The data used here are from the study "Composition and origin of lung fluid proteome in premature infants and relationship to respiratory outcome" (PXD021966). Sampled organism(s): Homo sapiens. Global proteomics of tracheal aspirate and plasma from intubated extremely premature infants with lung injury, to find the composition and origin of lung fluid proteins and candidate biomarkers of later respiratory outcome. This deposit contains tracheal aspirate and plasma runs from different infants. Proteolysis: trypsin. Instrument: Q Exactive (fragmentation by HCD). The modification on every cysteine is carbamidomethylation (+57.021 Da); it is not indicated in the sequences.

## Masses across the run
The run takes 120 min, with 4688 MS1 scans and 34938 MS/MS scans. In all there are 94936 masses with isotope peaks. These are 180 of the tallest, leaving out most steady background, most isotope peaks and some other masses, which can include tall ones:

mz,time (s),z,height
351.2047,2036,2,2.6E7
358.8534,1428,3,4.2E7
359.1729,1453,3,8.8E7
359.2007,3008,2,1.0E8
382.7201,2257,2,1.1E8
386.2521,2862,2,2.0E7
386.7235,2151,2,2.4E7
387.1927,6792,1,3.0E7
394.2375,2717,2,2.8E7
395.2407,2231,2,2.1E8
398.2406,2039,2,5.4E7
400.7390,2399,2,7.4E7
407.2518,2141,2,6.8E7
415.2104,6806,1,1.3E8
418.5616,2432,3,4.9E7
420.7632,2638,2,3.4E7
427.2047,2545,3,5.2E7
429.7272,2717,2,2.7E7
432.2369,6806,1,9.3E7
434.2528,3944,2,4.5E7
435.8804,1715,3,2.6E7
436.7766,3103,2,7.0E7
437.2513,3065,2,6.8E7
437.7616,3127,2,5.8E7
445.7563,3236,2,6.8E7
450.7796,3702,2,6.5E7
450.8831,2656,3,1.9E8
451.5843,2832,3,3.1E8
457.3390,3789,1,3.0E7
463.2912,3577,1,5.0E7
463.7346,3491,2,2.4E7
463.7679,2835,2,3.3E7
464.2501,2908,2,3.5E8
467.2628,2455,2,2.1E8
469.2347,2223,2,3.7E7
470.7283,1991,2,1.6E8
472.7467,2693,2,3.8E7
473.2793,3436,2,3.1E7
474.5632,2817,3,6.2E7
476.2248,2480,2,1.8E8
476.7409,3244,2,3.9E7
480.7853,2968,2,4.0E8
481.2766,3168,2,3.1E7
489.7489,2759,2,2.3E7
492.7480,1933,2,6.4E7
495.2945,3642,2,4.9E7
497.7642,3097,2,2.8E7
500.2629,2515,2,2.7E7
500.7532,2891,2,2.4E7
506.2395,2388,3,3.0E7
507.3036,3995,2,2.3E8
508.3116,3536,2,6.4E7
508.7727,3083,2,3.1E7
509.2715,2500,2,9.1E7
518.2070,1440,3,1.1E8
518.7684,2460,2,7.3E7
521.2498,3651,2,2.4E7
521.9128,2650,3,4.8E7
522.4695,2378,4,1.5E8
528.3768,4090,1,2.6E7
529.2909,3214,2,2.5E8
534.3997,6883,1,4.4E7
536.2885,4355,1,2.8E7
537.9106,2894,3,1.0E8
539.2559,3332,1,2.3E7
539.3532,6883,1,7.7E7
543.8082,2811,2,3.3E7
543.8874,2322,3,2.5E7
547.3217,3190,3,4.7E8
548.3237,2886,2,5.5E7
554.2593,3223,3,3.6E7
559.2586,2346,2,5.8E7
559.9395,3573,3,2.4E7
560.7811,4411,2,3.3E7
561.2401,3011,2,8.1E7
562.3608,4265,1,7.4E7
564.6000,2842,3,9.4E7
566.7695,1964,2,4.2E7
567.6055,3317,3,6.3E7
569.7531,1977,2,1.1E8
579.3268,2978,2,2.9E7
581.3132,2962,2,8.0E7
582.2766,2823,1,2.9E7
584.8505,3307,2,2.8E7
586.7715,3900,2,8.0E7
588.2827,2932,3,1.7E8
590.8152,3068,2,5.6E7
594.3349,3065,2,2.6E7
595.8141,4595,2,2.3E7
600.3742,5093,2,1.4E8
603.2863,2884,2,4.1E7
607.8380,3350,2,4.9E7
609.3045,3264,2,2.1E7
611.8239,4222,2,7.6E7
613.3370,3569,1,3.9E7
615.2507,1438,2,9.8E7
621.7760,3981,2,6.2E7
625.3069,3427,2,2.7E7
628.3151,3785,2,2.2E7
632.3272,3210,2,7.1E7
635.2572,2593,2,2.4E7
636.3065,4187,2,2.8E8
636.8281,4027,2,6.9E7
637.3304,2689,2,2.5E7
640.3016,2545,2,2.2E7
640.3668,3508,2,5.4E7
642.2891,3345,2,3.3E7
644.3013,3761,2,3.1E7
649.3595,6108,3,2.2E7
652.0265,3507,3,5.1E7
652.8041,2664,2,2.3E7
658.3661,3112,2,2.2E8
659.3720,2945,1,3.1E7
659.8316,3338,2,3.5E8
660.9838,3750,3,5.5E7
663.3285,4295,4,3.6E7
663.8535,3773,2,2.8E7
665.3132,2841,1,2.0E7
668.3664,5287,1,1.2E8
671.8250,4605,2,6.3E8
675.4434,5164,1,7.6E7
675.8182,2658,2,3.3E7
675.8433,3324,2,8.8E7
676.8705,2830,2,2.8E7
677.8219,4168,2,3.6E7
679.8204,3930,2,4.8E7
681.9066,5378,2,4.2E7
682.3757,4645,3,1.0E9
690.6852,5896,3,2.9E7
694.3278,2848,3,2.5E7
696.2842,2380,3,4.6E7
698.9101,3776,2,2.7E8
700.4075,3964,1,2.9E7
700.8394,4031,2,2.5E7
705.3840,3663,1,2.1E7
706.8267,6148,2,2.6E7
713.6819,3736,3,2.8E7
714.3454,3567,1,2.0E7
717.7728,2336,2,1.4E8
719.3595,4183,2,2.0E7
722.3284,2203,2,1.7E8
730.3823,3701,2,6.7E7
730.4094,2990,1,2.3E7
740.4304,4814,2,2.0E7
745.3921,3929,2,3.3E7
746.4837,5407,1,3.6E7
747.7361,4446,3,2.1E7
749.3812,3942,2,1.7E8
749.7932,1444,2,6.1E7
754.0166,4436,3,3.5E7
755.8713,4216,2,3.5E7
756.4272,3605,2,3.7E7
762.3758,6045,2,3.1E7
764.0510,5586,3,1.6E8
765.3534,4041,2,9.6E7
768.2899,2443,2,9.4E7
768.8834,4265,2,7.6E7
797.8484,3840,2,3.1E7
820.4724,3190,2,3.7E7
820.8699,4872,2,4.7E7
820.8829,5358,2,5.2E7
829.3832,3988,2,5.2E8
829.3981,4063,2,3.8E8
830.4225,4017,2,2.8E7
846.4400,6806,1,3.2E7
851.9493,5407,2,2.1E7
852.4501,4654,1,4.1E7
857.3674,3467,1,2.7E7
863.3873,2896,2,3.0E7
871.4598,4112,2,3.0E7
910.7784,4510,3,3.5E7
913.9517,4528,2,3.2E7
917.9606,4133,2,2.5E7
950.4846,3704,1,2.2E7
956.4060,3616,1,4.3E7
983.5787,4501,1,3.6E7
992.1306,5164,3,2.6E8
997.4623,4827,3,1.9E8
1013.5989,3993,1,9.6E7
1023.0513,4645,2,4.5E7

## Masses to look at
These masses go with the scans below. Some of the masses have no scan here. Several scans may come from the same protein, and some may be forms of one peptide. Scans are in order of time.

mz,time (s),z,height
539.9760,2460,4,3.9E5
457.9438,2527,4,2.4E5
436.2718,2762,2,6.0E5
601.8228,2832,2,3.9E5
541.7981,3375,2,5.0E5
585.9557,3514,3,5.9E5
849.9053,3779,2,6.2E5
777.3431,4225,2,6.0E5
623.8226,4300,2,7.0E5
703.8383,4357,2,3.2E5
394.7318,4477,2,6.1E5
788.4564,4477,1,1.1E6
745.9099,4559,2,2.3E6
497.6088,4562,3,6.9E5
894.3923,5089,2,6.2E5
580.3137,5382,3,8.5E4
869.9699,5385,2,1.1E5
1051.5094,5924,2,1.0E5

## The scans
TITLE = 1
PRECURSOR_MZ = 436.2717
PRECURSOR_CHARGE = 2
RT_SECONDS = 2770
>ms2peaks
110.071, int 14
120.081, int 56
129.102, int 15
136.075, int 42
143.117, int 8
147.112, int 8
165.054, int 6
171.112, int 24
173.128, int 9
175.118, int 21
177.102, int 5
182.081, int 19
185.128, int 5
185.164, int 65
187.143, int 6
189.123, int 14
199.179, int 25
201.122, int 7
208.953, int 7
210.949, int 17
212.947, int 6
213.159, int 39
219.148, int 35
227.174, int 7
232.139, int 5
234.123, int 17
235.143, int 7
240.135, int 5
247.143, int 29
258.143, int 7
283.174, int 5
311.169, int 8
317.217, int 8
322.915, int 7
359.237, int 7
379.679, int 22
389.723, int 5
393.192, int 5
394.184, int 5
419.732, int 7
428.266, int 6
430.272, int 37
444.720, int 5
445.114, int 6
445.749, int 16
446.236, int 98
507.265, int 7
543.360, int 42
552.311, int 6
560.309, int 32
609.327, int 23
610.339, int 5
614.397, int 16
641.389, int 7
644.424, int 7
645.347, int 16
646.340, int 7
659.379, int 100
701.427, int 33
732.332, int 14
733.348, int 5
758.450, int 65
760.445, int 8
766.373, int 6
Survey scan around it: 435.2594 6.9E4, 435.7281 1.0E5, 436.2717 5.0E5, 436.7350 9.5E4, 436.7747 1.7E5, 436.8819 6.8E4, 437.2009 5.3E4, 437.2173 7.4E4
Assignment: LGSALALAR (confidence 0.99)
From: NADPH oxidase 2 (CYBB, P04839)
Assignments: 758.45 y8, 543.36 y5, 430.27 y4, 701.43 y7, 171.11 b2, 175.12 y1, 614.40 y6, 143.12 a2, 311.17 b4-H2O, 359.24 y3, 258.14 b3, 240.14 b3-H2O

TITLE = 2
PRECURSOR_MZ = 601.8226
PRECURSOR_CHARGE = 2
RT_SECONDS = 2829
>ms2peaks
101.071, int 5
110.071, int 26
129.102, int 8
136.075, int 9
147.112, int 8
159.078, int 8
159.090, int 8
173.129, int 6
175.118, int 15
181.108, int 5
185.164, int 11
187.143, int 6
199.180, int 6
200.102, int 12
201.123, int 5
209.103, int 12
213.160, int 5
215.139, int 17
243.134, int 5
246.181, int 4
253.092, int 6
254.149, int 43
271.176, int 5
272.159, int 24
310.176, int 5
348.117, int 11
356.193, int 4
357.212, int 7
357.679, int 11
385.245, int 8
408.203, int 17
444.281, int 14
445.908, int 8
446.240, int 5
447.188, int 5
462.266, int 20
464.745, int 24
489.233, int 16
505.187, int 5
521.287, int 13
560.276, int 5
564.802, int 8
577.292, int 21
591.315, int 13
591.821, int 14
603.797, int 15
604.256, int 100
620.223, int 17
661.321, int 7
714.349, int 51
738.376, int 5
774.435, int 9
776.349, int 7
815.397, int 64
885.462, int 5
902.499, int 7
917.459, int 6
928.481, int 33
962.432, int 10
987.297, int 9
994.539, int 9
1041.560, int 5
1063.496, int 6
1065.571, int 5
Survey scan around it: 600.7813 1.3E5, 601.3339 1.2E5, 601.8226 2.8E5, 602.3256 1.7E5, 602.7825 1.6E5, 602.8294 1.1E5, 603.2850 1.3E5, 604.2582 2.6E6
Assignment: HADILLETYK (confidence 0.50)
From: Receptor-type tyrosine-protein phosphatase C (PTPRC, P08575), if the peptide is right
Assignments: 110.07 Imm-H, 209.10 b2, 994.54 y8, 136.08 Imm-Y, 129.10 y1-H2O, 147.11 y1, 181.11 a2, 1065.57 y9, 310.18 y2

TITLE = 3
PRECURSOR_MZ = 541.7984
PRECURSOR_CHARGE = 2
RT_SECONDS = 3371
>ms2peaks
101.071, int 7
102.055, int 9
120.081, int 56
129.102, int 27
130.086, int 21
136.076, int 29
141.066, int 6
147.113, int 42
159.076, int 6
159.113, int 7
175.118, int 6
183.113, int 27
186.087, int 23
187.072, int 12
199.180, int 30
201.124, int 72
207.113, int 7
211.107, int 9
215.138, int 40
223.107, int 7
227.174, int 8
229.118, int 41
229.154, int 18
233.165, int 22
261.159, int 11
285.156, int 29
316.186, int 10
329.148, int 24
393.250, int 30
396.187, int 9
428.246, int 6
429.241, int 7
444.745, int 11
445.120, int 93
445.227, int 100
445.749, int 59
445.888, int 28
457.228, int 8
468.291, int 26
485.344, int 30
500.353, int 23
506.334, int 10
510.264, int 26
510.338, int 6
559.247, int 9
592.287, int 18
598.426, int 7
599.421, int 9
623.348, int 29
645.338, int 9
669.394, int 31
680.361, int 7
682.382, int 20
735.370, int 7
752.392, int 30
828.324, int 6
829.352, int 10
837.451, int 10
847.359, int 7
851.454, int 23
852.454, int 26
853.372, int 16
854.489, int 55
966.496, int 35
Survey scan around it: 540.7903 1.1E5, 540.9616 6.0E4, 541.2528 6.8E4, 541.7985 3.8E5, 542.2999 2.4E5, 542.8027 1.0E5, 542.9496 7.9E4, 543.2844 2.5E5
Assignment: EVGQYIFVK (confidence 0.99)
From: NADPH oxidase 2 (CYBB, P04839)
Assignments: 201.12 a2, 120.08 Imm-F, 147.11 y1, 229.12 b2, 669.39 y5, 393.25 y3, 285.16 internal VGQ, 136.08 Imm-Y, 129.10 y1-H2O, 130.09 y1-NH3, 229.15 y2-NH3, 506.33 y4, 837.45 y7-NH3, 102.06 a1, 211.11 b2-H2O, 396.19 b4-H2O, 559.25 b5-H2O, 101.07 Imm-Q

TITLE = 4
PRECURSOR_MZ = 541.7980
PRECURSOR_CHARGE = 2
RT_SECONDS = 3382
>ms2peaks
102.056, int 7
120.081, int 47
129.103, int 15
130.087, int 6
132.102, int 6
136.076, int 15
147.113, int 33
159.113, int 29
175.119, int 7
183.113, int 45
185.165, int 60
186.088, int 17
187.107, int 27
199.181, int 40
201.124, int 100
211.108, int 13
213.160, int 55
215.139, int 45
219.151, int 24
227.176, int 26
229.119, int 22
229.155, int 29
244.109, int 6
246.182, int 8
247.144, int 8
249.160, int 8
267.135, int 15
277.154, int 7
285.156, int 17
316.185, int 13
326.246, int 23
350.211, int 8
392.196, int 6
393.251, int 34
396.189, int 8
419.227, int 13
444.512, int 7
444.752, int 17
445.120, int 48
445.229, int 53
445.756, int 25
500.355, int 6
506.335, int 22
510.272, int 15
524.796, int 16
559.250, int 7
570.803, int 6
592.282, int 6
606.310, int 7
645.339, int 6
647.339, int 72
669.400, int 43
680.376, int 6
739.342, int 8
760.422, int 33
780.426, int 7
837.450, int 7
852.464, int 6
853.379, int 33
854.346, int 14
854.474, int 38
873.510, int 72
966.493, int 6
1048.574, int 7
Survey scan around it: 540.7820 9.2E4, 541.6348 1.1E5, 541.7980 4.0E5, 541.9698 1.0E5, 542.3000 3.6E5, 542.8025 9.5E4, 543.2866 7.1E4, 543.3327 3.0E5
The same precursor as scan 3 and at about the same time. Recurring here: that scan's b2, y1, y3, y4 and y5.
Assignment: EVGQYIFVK (confidence 0.99)
From: NADPH oxidase 2 (CYBB, P04839)
Assignments: 201.12 a2, 120.08 Imm-F, 669.40 y5, 854.47 y7, 393.25 y3, 147.11 y1, 229.16 y2-NH3, 506.34 y4, 229.12 b2, 285.16 internal VGQ, 136.08 Imm-Y, 129.10 y1-H2O, 419.23 y7-NH3^2, 211.11 b2-H2O, 396.19 b4-H2O, 246.18 y2, 837.45 y7-NH3, 559.25 b5-H2O, 780.43 y6-NH3, 102.06 a1, 130.09 y1-NH3

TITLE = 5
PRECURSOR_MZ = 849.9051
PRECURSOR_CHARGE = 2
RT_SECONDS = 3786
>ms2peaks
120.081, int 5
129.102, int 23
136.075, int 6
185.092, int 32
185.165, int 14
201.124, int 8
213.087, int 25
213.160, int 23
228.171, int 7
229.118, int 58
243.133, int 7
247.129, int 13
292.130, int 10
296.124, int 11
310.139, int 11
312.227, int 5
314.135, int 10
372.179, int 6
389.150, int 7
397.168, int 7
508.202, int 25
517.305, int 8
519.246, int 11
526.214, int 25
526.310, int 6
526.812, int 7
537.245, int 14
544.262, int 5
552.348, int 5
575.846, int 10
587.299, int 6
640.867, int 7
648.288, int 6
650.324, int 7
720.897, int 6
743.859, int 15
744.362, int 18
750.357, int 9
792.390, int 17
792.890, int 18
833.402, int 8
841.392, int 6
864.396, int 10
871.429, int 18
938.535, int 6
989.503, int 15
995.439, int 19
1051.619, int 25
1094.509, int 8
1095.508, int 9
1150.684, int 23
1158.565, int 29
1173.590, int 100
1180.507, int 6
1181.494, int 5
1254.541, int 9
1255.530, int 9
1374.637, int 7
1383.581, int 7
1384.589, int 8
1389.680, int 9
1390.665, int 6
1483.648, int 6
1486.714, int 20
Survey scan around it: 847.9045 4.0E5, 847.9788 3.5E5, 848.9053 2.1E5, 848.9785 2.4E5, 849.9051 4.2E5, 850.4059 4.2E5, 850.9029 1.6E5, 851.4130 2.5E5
Assignment: DPPSEPSPLEAEFQR (confidence 0.99)
From: Receptor-type tyrosine-protein phosphatase C (PTPRC, P08575)
Assignments: 1173.59 y10, 185.09 a2, 526.21 b5, 508.20 b5-H2O, 213.09 b2, 1486.71 y13, 792.89 y14^2+i, 744.36 y13^2+i, 792.39 y14^2, 989.50 y8, 743.86 y13^2, 296.12 internal PSE-H2O, 310.14 b3, 292.13 b3-H2O, 314.14 internal PSE, 650.32 y5, 397.17 b4, 587.30 y10^2, 841.39 prec-NH3^2, 120.08 Imm-F

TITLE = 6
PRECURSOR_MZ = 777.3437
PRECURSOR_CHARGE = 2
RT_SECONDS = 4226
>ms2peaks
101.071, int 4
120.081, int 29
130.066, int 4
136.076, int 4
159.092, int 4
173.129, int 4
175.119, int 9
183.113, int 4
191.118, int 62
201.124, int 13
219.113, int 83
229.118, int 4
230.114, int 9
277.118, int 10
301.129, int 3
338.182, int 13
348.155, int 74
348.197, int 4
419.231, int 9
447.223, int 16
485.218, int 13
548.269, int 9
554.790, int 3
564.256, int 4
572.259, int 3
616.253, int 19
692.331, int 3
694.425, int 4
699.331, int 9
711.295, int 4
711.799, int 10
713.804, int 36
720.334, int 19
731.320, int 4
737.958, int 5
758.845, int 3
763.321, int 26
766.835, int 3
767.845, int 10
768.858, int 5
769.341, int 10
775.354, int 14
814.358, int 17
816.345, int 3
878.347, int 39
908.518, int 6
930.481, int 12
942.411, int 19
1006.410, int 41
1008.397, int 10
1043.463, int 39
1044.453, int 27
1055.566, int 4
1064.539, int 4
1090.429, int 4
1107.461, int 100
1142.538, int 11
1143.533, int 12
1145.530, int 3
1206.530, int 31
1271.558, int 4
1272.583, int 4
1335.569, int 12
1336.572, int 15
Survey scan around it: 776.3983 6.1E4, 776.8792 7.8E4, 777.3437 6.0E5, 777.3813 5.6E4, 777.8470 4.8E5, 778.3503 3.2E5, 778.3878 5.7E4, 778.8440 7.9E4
Assignment: AFEVTQDFMM(ox)YR (confidence 0.98)
From: Pro-cathepsin H (CTSH, P09668)
Assignments: 1107.46 y8, 219.11 b2, 348.16 b3, 191.12 a2, 1006.41 y7, 878.35 y6, 1043.46 y8-CH4SO, 1206.53 y9, 120.08 Imm-F, 763.32 y5, 942.41 y7-CH4SO, 616.25 y4, 814.36 y6-CH4SO, 447.22 b4, 1336.57 y10+i, 485.22 y3, 338.18 y2, 201.12 internal VT, 1335.57 y10, 277.12 internal FE, 699.33 y5-CH4SO, 175.12 y1, 419.23 a4, 230.11 internal TQ, 548.27 b5, 229.12 internal EV, 1090.43 y8-NH3, 101.07 Imm-Q, 136.08 Imm-Y, 173.13 internal VT-CO, 183.11 internal VT-H2O

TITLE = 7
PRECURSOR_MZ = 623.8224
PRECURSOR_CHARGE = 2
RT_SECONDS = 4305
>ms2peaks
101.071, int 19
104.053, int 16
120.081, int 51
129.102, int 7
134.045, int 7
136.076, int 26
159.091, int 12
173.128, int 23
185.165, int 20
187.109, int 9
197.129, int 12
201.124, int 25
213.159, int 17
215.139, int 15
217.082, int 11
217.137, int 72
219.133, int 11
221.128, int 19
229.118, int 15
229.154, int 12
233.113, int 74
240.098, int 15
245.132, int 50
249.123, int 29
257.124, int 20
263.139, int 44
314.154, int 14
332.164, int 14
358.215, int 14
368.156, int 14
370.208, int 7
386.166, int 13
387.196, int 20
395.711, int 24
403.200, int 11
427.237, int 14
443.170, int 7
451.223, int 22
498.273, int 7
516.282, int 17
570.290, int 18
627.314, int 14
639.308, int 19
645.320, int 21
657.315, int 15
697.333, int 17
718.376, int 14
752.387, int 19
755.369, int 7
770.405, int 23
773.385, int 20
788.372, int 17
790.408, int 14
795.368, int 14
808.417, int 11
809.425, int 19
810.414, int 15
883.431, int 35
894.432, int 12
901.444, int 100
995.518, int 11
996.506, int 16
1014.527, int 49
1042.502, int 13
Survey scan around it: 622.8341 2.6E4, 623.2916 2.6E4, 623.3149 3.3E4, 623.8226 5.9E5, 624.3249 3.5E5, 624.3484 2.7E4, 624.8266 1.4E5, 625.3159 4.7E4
Assignment: MLSLAEQQLVD (confidence 0.99)
From: Pro-cathepsin H (CTSH, P09668)
Assignments: 901.44 b8, 233.11 y2, 217.14 a2, 245.13 b2, 1014.53 b9, 883.43 b8-H2O, 201.12 internal LS, 173.13 internal LS-CO, 257.12 internal QQ, 185.17 internal LV-CO, 773.39 b7, 101.07 Imm-Q, 516.28 b5, 213.16 internal LV, 104.05 Imm-M, 332.16 b3, 427.24 b4-H2O, 368.16 internal EQQ-H2O, 627.31 b6-H2O, 314.15 b3-H2O, 386.17 internal EQQ, 134.05 y1, 755.37 b7-H2O, 498.27 b5-H2O, 370.21 internal QQL

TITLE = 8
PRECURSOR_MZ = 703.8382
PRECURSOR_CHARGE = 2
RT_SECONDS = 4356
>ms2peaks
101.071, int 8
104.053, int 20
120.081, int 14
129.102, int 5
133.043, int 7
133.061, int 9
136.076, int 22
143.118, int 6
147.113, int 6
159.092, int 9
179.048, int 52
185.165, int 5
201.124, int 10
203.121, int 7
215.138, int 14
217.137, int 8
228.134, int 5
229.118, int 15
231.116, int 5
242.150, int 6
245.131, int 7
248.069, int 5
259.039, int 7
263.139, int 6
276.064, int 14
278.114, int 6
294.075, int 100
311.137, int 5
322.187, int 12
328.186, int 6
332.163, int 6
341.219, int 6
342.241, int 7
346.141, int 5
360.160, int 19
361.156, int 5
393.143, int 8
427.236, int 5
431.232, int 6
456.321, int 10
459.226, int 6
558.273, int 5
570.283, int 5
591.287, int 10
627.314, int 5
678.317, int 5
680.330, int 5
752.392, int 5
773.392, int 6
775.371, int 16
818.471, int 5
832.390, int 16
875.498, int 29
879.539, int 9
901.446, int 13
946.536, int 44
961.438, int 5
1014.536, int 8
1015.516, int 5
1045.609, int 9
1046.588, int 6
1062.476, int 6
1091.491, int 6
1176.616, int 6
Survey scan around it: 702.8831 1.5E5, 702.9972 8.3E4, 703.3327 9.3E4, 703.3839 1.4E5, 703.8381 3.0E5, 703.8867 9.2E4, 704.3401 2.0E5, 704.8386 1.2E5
Against scan 7, this peptide measures about 160.03 Da heavier. The peaks in common include that scan's b2, b3, b7, b8 and b9. Moved by the same mass: scan 7's y1 to 294.08 (y2 here), y2 to 393.14 (y3 here).
Assignment: MLSLAEQQLVDC (confidence 0.99)
From: Pro-cathepsin H (CTSH, P09668)
Assignments: 294.08 y2, 179.05 y1, 104.05 Imm-M, 276.06 y2-H2O, 901.45 b8, 393.14 y3, 1014.54 b9, 217.14 a2, 101.07 Imm-Q, 133.04 Imm-C(cam), 245.13 b2, 332.16 b3, 773.39 b7, 341.22 internal QLV, 328.19 internal LVD, 427.24 b4-H2O, 627.31 b6-H2O

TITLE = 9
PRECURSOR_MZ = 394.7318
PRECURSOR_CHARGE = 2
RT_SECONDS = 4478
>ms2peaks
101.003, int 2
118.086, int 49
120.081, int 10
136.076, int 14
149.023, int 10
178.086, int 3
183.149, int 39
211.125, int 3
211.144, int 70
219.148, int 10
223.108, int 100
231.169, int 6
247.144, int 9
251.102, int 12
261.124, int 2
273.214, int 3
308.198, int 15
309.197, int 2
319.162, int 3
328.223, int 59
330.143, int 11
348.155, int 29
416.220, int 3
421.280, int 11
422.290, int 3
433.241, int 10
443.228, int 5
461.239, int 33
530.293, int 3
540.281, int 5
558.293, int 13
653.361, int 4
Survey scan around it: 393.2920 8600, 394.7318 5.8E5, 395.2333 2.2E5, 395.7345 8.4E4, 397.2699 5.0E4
Assignment: SYPIPLV (confidence 0.98)
From: Pro-cathepsin H (CTSH, P09668)
Assignments: 223.11 a2, 211.14 internal PI, 328.22 y3, 118.09 y1, 183.15 internal PI-CO, 461.24 b4, 348.16 b3, 308.20 internal PIP, 136.08 Imm-Y, 558.29 b5, 251.10 b2, 330.14 b3-H2O, 421.28 internal PIPL, 433.24 a4, 231.17 y2, 443.23 b4-H2O, 540.28 b5-H2O, 653.36 b6-H2O, 261.12 internal YP

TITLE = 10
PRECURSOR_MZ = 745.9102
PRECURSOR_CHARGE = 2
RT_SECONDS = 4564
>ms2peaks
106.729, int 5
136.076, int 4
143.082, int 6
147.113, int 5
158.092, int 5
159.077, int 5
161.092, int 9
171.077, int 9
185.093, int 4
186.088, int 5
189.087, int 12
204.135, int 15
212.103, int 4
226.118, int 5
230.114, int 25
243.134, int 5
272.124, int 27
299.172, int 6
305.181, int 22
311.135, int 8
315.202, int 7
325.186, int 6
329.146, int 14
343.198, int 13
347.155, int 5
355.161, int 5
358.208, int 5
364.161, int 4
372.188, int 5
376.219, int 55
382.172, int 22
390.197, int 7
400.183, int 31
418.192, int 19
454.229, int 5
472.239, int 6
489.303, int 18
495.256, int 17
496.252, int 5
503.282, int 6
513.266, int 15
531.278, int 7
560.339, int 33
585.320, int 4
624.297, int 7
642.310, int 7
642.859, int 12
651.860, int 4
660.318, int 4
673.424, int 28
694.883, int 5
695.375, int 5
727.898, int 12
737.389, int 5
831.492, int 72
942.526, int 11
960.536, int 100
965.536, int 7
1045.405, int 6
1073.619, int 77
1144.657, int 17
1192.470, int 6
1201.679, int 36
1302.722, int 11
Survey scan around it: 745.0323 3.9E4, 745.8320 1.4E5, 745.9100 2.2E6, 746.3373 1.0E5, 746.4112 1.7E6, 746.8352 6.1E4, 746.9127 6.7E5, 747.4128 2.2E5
Assignment: STTGALESAIAIATGK (confidence 0.99)
From: Pro-cathepsin H (CTSH, P09668)
Assignments: 960.54 y10, 1073.62 y11, 831.49 y9, 376.22 y4, 1201.68 y13, 560.34 y6, 400.18 b5-H2O, 673.42 y7, 272.12 b3-H2O, 230.11 internal TGA, 305.18 y3, 418.19 b5, 489.30 y5, 1144.66 y12, 204.14 y2, 513.27 b6-H2O, 329.15 b4-H2O, 343.20 internal TGAL, 642.86 y14-H2O^2, 189.09 b2, 1302.72 y14, 942.53 y10-H2O, 171.08 b2-H2O, 161.09 a2, 531.28 b6, 642.31 b7-H2O, 390.20 a5, 503.28 a6, 347.16 b4, 159.08 internal TG, 737.39 prec-NH3^2, 147.11 y1, 243.13 internal LE, 358.21 y4-H2O, 651.86 y14^2, 660.32 b7, 212.10 internal TGA-H2O

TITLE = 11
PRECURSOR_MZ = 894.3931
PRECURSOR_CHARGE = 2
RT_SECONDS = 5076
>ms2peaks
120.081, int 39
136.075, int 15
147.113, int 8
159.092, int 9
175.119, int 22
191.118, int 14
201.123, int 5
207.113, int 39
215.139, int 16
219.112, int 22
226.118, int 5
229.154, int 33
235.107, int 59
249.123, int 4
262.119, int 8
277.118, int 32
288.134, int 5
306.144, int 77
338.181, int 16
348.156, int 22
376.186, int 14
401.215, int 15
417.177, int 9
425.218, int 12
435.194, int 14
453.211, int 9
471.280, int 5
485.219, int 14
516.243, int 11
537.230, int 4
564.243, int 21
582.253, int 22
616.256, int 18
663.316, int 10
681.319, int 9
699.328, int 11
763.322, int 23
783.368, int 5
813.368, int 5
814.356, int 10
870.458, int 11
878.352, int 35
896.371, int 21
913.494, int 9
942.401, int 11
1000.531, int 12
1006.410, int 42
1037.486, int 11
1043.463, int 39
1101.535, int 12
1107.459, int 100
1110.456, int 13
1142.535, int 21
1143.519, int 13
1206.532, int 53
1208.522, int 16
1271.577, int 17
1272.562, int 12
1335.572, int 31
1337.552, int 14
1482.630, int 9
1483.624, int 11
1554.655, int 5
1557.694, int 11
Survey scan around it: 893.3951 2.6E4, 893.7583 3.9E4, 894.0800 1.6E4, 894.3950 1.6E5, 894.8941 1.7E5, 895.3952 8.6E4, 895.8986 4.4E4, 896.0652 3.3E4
Compared with scan 6, the neutral mass is about 234.10 Da heavier. The peaks in common include that scan's y3, y4, y5, y6, y7, y8, y9 and y10. Moved by the same mass: scan 6's b2 to 453.21 (b4 here), b3 to 582.25 (b5 here), b4 to 681.32 (b6 here).
Assignment: SFAFEVTQDFMM(ox)YR (confidence 0.95)
From: Pro-cathepsin H (CTSH, P09668)
Assignments: 1107.46 y8, 306.14 b3, 235.11 b2, 1206.53 y9, 1006.41 y7, 120.08 Imm-F, 1043.46 y8-CH4SO, 207.11 a2, 878.35 y6, 277.12 internal FE, 1335.57 y10, 763.32 y5, 175.12 y1, 219.11 internal FA, 348.16 internal AFE, 582.25 b5, 1142.54 y9-CH4SO, 564.24 b5-H2O, 616.26 y4, 1271.58 y10-CH4SO, 338.18 y2, 136.08 Imm-Y, 191.12 internal FA-CO, 485.22 y3, 376.19 internal FEV, 425.22 a4, 699.33 y5-CH4SO, 1483.62 y11+i, 814.36 y6-CH4SO, 663.32 b6-H2O, 453.21 b4, 681.32 b6, 1482.63 y11, 288.13 b3-H2O, 201.12 internal VT, 249.12 internal FE-CO

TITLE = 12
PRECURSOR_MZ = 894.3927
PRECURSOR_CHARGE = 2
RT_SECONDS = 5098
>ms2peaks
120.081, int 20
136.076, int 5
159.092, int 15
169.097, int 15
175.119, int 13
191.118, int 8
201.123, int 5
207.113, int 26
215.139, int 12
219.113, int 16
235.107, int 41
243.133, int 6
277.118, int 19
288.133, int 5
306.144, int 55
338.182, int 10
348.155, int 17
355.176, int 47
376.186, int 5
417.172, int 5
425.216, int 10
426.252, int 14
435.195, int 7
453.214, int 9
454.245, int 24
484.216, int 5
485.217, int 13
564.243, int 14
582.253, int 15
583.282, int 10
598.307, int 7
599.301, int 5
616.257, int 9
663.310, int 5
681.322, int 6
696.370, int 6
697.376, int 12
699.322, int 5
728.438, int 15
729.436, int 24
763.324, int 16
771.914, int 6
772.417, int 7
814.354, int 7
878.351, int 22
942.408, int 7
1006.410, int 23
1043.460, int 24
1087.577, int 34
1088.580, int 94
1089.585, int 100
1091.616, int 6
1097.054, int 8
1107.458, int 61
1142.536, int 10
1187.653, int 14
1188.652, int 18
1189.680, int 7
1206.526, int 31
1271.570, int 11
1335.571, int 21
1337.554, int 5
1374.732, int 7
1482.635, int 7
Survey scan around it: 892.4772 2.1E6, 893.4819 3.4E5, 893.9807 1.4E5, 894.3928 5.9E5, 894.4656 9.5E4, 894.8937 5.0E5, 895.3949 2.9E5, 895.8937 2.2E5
Same precursor as scan 11 and at about the same time. Recurring here: scan 11's y4, y5, y6, y7, y8, y9, y10 and y11.
Assignment: SFAFEVTQDFMM(ox)YR (confidence 0.95)
From: Pro-cathepsin H (CTSH, P09668)
Assignments: 1107.46 y8, 306.14 b3, 235.11 b2, 1206.53 y9, 207.11 a2, 1043.46 y8-CH4SO, 1006.41 y7, 878.35 y6, 1335.57 y10, 120.08 Imm-F, 348.16 internal AFE, 763.32 y5, 582.25 b5, 564.24 b5-H2O, 485.22 y3, 175.12 y1, 1271.57 y10-CH4SO, 338.18 y2, 425.22 a4, 616.26 y4, 453.21 b4, 814.35 y6-CH4SO, 1482.64 y11, 942.41 y7-CH4SO, 681.32 b6, 136.08 Imm-Y, 376.19 internal FEV, 288.13 b3-H2O, 663.31 b6-H2O

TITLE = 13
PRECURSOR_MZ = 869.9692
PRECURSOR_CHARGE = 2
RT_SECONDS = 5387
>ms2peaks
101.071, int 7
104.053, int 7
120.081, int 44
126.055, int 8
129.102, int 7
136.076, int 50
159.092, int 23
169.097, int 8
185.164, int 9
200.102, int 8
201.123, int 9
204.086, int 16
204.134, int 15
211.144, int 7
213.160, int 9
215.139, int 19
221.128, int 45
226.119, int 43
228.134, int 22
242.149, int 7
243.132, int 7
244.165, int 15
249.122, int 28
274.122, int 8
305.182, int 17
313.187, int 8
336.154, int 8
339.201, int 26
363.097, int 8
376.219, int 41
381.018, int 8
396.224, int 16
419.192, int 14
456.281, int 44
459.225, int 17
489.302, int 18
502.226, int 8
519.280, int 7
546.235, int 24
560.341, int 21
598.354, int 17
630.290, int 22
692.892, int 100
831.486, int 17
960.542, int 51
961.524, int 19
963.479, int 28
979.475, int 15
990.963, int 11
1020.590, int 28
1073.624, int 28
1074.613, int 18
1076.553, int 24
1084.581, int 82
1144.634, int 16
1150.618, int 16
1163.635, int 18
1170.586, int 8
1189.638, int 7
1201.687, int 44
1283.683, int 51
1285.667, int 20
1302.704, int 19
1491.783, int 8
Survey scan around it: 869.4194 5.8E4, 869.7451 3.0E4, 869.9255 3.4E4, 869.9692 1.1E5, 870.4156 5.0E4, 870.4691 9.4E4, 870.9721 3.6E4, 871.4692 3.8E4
Against scan 10, the neutral mass is about 248.12 Da heavier. Shared peaks include that scan's y4, y5, y6, y9, y10, y11, y13 and y14.
Assignment: TFSTTGALESAIAIATGK (confidence 0.99)
From: Pro-cathepsin H (CTSH, P09668)
Assignments: 960.54 y10, 221.13 a2, 1201.69 y13, 120.08 Imm-F, 376.22 y4, 249.12 b2, 1073.62 y11, 560.34 y6, 1302.70 y14, 489.30 y5, 831.49 y9, 305.18 y3, 204.13 y2, 419.19 b4-H2O, 336.15 b3, 129.10 y1-H2O, 242.15 internal GAL

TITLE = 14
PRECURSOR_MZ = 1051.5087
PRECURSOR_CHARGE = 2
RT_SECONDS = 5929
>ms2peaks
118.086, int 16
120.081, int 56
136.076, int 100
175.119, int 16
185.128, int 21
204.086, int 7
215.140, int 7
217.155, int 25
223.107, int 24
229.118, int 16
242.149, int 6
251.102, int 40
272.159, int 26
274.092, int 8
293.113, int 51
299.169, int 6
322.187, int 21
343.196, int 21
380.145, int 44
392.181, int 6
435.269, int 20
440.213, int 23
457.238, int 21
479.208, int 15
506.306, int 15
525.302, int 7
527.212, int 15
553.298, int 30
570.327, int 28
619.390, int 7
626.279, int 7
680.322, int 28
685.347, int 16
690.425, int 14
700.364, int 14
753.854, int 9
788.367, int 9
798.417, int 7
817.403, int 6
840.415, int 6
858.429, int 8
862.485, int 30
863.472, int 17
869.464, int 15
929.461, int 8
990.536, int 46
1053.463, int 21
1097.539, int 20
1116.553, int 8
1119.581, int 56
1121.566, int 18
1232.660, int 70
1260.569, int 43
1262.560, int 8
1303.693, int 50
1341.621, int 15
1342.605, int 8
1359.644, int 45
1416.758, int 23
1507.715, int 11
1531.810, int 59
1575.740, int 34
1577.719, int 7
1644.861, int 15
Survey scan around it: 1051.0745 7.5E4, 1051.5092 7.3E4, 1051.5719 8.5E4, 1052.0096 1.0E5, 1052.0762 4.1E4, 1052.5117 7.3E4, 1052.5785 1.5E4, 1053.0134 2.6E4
Assignment: IAVDGPFGTASEDVFSYEVV (confidence 0.90)
From: NADPH oxidase 2 (CYBB, P04839)
Assignments: 136.08 Imm-Y, 120.08 Imm-F, 1359.64 b14, 380.15 internal SYE, 1260.57 b13, 1575.74 b16-H2O, 553.30 b6, 217.16 y2, 185.13 b2, 118.09 y1, 1341.62 b14-H2O, 527.21 internal FSYE, 700.36 b7, 929.46 b10, 858.43 b9, 525.30 a6, 392.18 internal YEV, 840.42 b9-H2O

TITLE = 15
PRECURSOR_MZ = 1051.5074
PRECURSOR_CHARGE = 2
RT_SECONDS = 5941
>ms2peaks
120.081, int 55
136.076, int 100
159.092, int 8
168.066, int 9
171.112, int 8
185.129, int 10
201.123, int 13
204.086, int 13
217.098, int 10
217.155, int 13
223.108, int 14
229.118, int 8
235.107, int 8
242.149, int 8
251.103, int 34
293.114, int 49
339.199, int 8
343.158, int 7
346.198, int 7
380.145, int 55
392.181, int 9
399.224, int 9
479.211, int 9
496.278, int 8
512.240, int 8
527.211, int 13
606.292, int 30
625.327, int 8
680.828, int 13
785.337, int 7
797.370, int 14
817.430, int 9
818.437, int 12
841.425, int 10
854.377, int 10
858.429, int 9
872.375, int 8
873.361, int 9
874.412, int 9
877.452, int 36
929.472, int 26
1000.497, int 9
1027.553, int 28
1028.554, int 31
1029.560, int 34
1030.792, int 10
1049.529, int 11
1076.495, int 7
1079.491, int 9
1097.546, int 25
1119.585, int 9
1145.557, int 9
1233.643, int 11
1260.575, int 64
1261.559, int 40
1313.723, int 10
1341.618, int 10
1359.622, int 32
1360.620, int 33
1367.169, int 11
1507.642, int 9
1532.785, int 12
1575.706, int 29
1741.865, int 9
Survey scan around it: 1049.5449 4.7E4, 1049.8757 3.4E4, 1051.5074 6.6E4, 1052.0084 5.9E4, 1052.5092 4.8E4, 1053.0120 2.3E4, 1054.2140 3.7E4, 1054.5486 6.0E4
Same precursor as scan 14 and at about the same time. Shared peaks include scan 14's b2, b9, b10, b13, b14 and y2.
Assignment: IAVDGPFGTASEDVFSYEVV (confidence 0.90)
From: NADPH oxidase 2 (CYBB, P04839)
Assignments: 136.08 Imm-Y, 1260.58 b13, 120.08 Imm-F, 380.15 internal SYE, 1360.62 b14+i, 1359.62 b14, 929.47 b10, 217.16 y2, 527.21 internal FSYE, 1341.62 b14-H2O, 185.13 b2, 479.21 internal SYEV, 858.43 b9, 392.18 internal YEV, 1145.56 b12, 399.22 b4, 343.16 internal AVDG, 346.20 y3

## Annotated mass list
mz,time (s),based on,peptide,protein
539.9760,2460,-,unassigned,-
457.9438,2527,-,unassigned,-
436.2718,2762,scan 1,LGSALALAR,CYBB
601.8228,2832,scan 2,HADILLETYK (only a guess),"PTPRC, if the peptide is right"
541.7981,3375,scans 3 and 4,EVGQYIFVK,CYBB
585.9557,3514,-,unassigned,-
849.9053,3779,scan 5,DPPSEPSPLEAEFQR,PTPRC
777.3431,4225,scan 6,AFEVTQDFMM(ox)YR,CTSH
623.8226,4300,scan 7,MLSLAEQQLVD,CTSH
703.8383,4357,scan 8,MLSLAEQQLVDC,CTSH
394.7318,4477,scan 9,SYPIPLV,CTSH
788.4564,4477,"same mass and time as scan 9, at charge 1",SYPIPLV,CTSH
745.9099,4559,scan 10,STTGALESAIAIATGK,CTSH
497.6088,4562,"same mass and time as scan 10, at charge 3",STTGALESAIAIATGK,CTSH
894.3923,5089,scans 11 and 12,SFAFEVTQDFMM(ox)YR,CTSH
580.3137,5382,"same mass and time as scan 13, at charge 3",TFSTTGALESAIAIATGK,CTSH
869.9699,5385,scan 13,TFSTTGALESAIAIATGK,CTSH
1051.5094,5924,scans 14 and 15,IAVDGPFGTASEDVFSYEVV,CYBB

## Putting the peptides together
- Scans 1, 3, 4, 14 and 15: 3 peptides of NADPH oxidase 2 (CYBB, P04839). These scans cover residues 46-54, 320-328 and 385-404 of its 570 residues.
- Scans 6, 7, 8, 9, 10, 11, 12 and 13: 7 peptides of Pro-cathepsin H (CTSH, P09668). These scans cover residues 143-172, 250-263 and 329-335 of its 335 residues.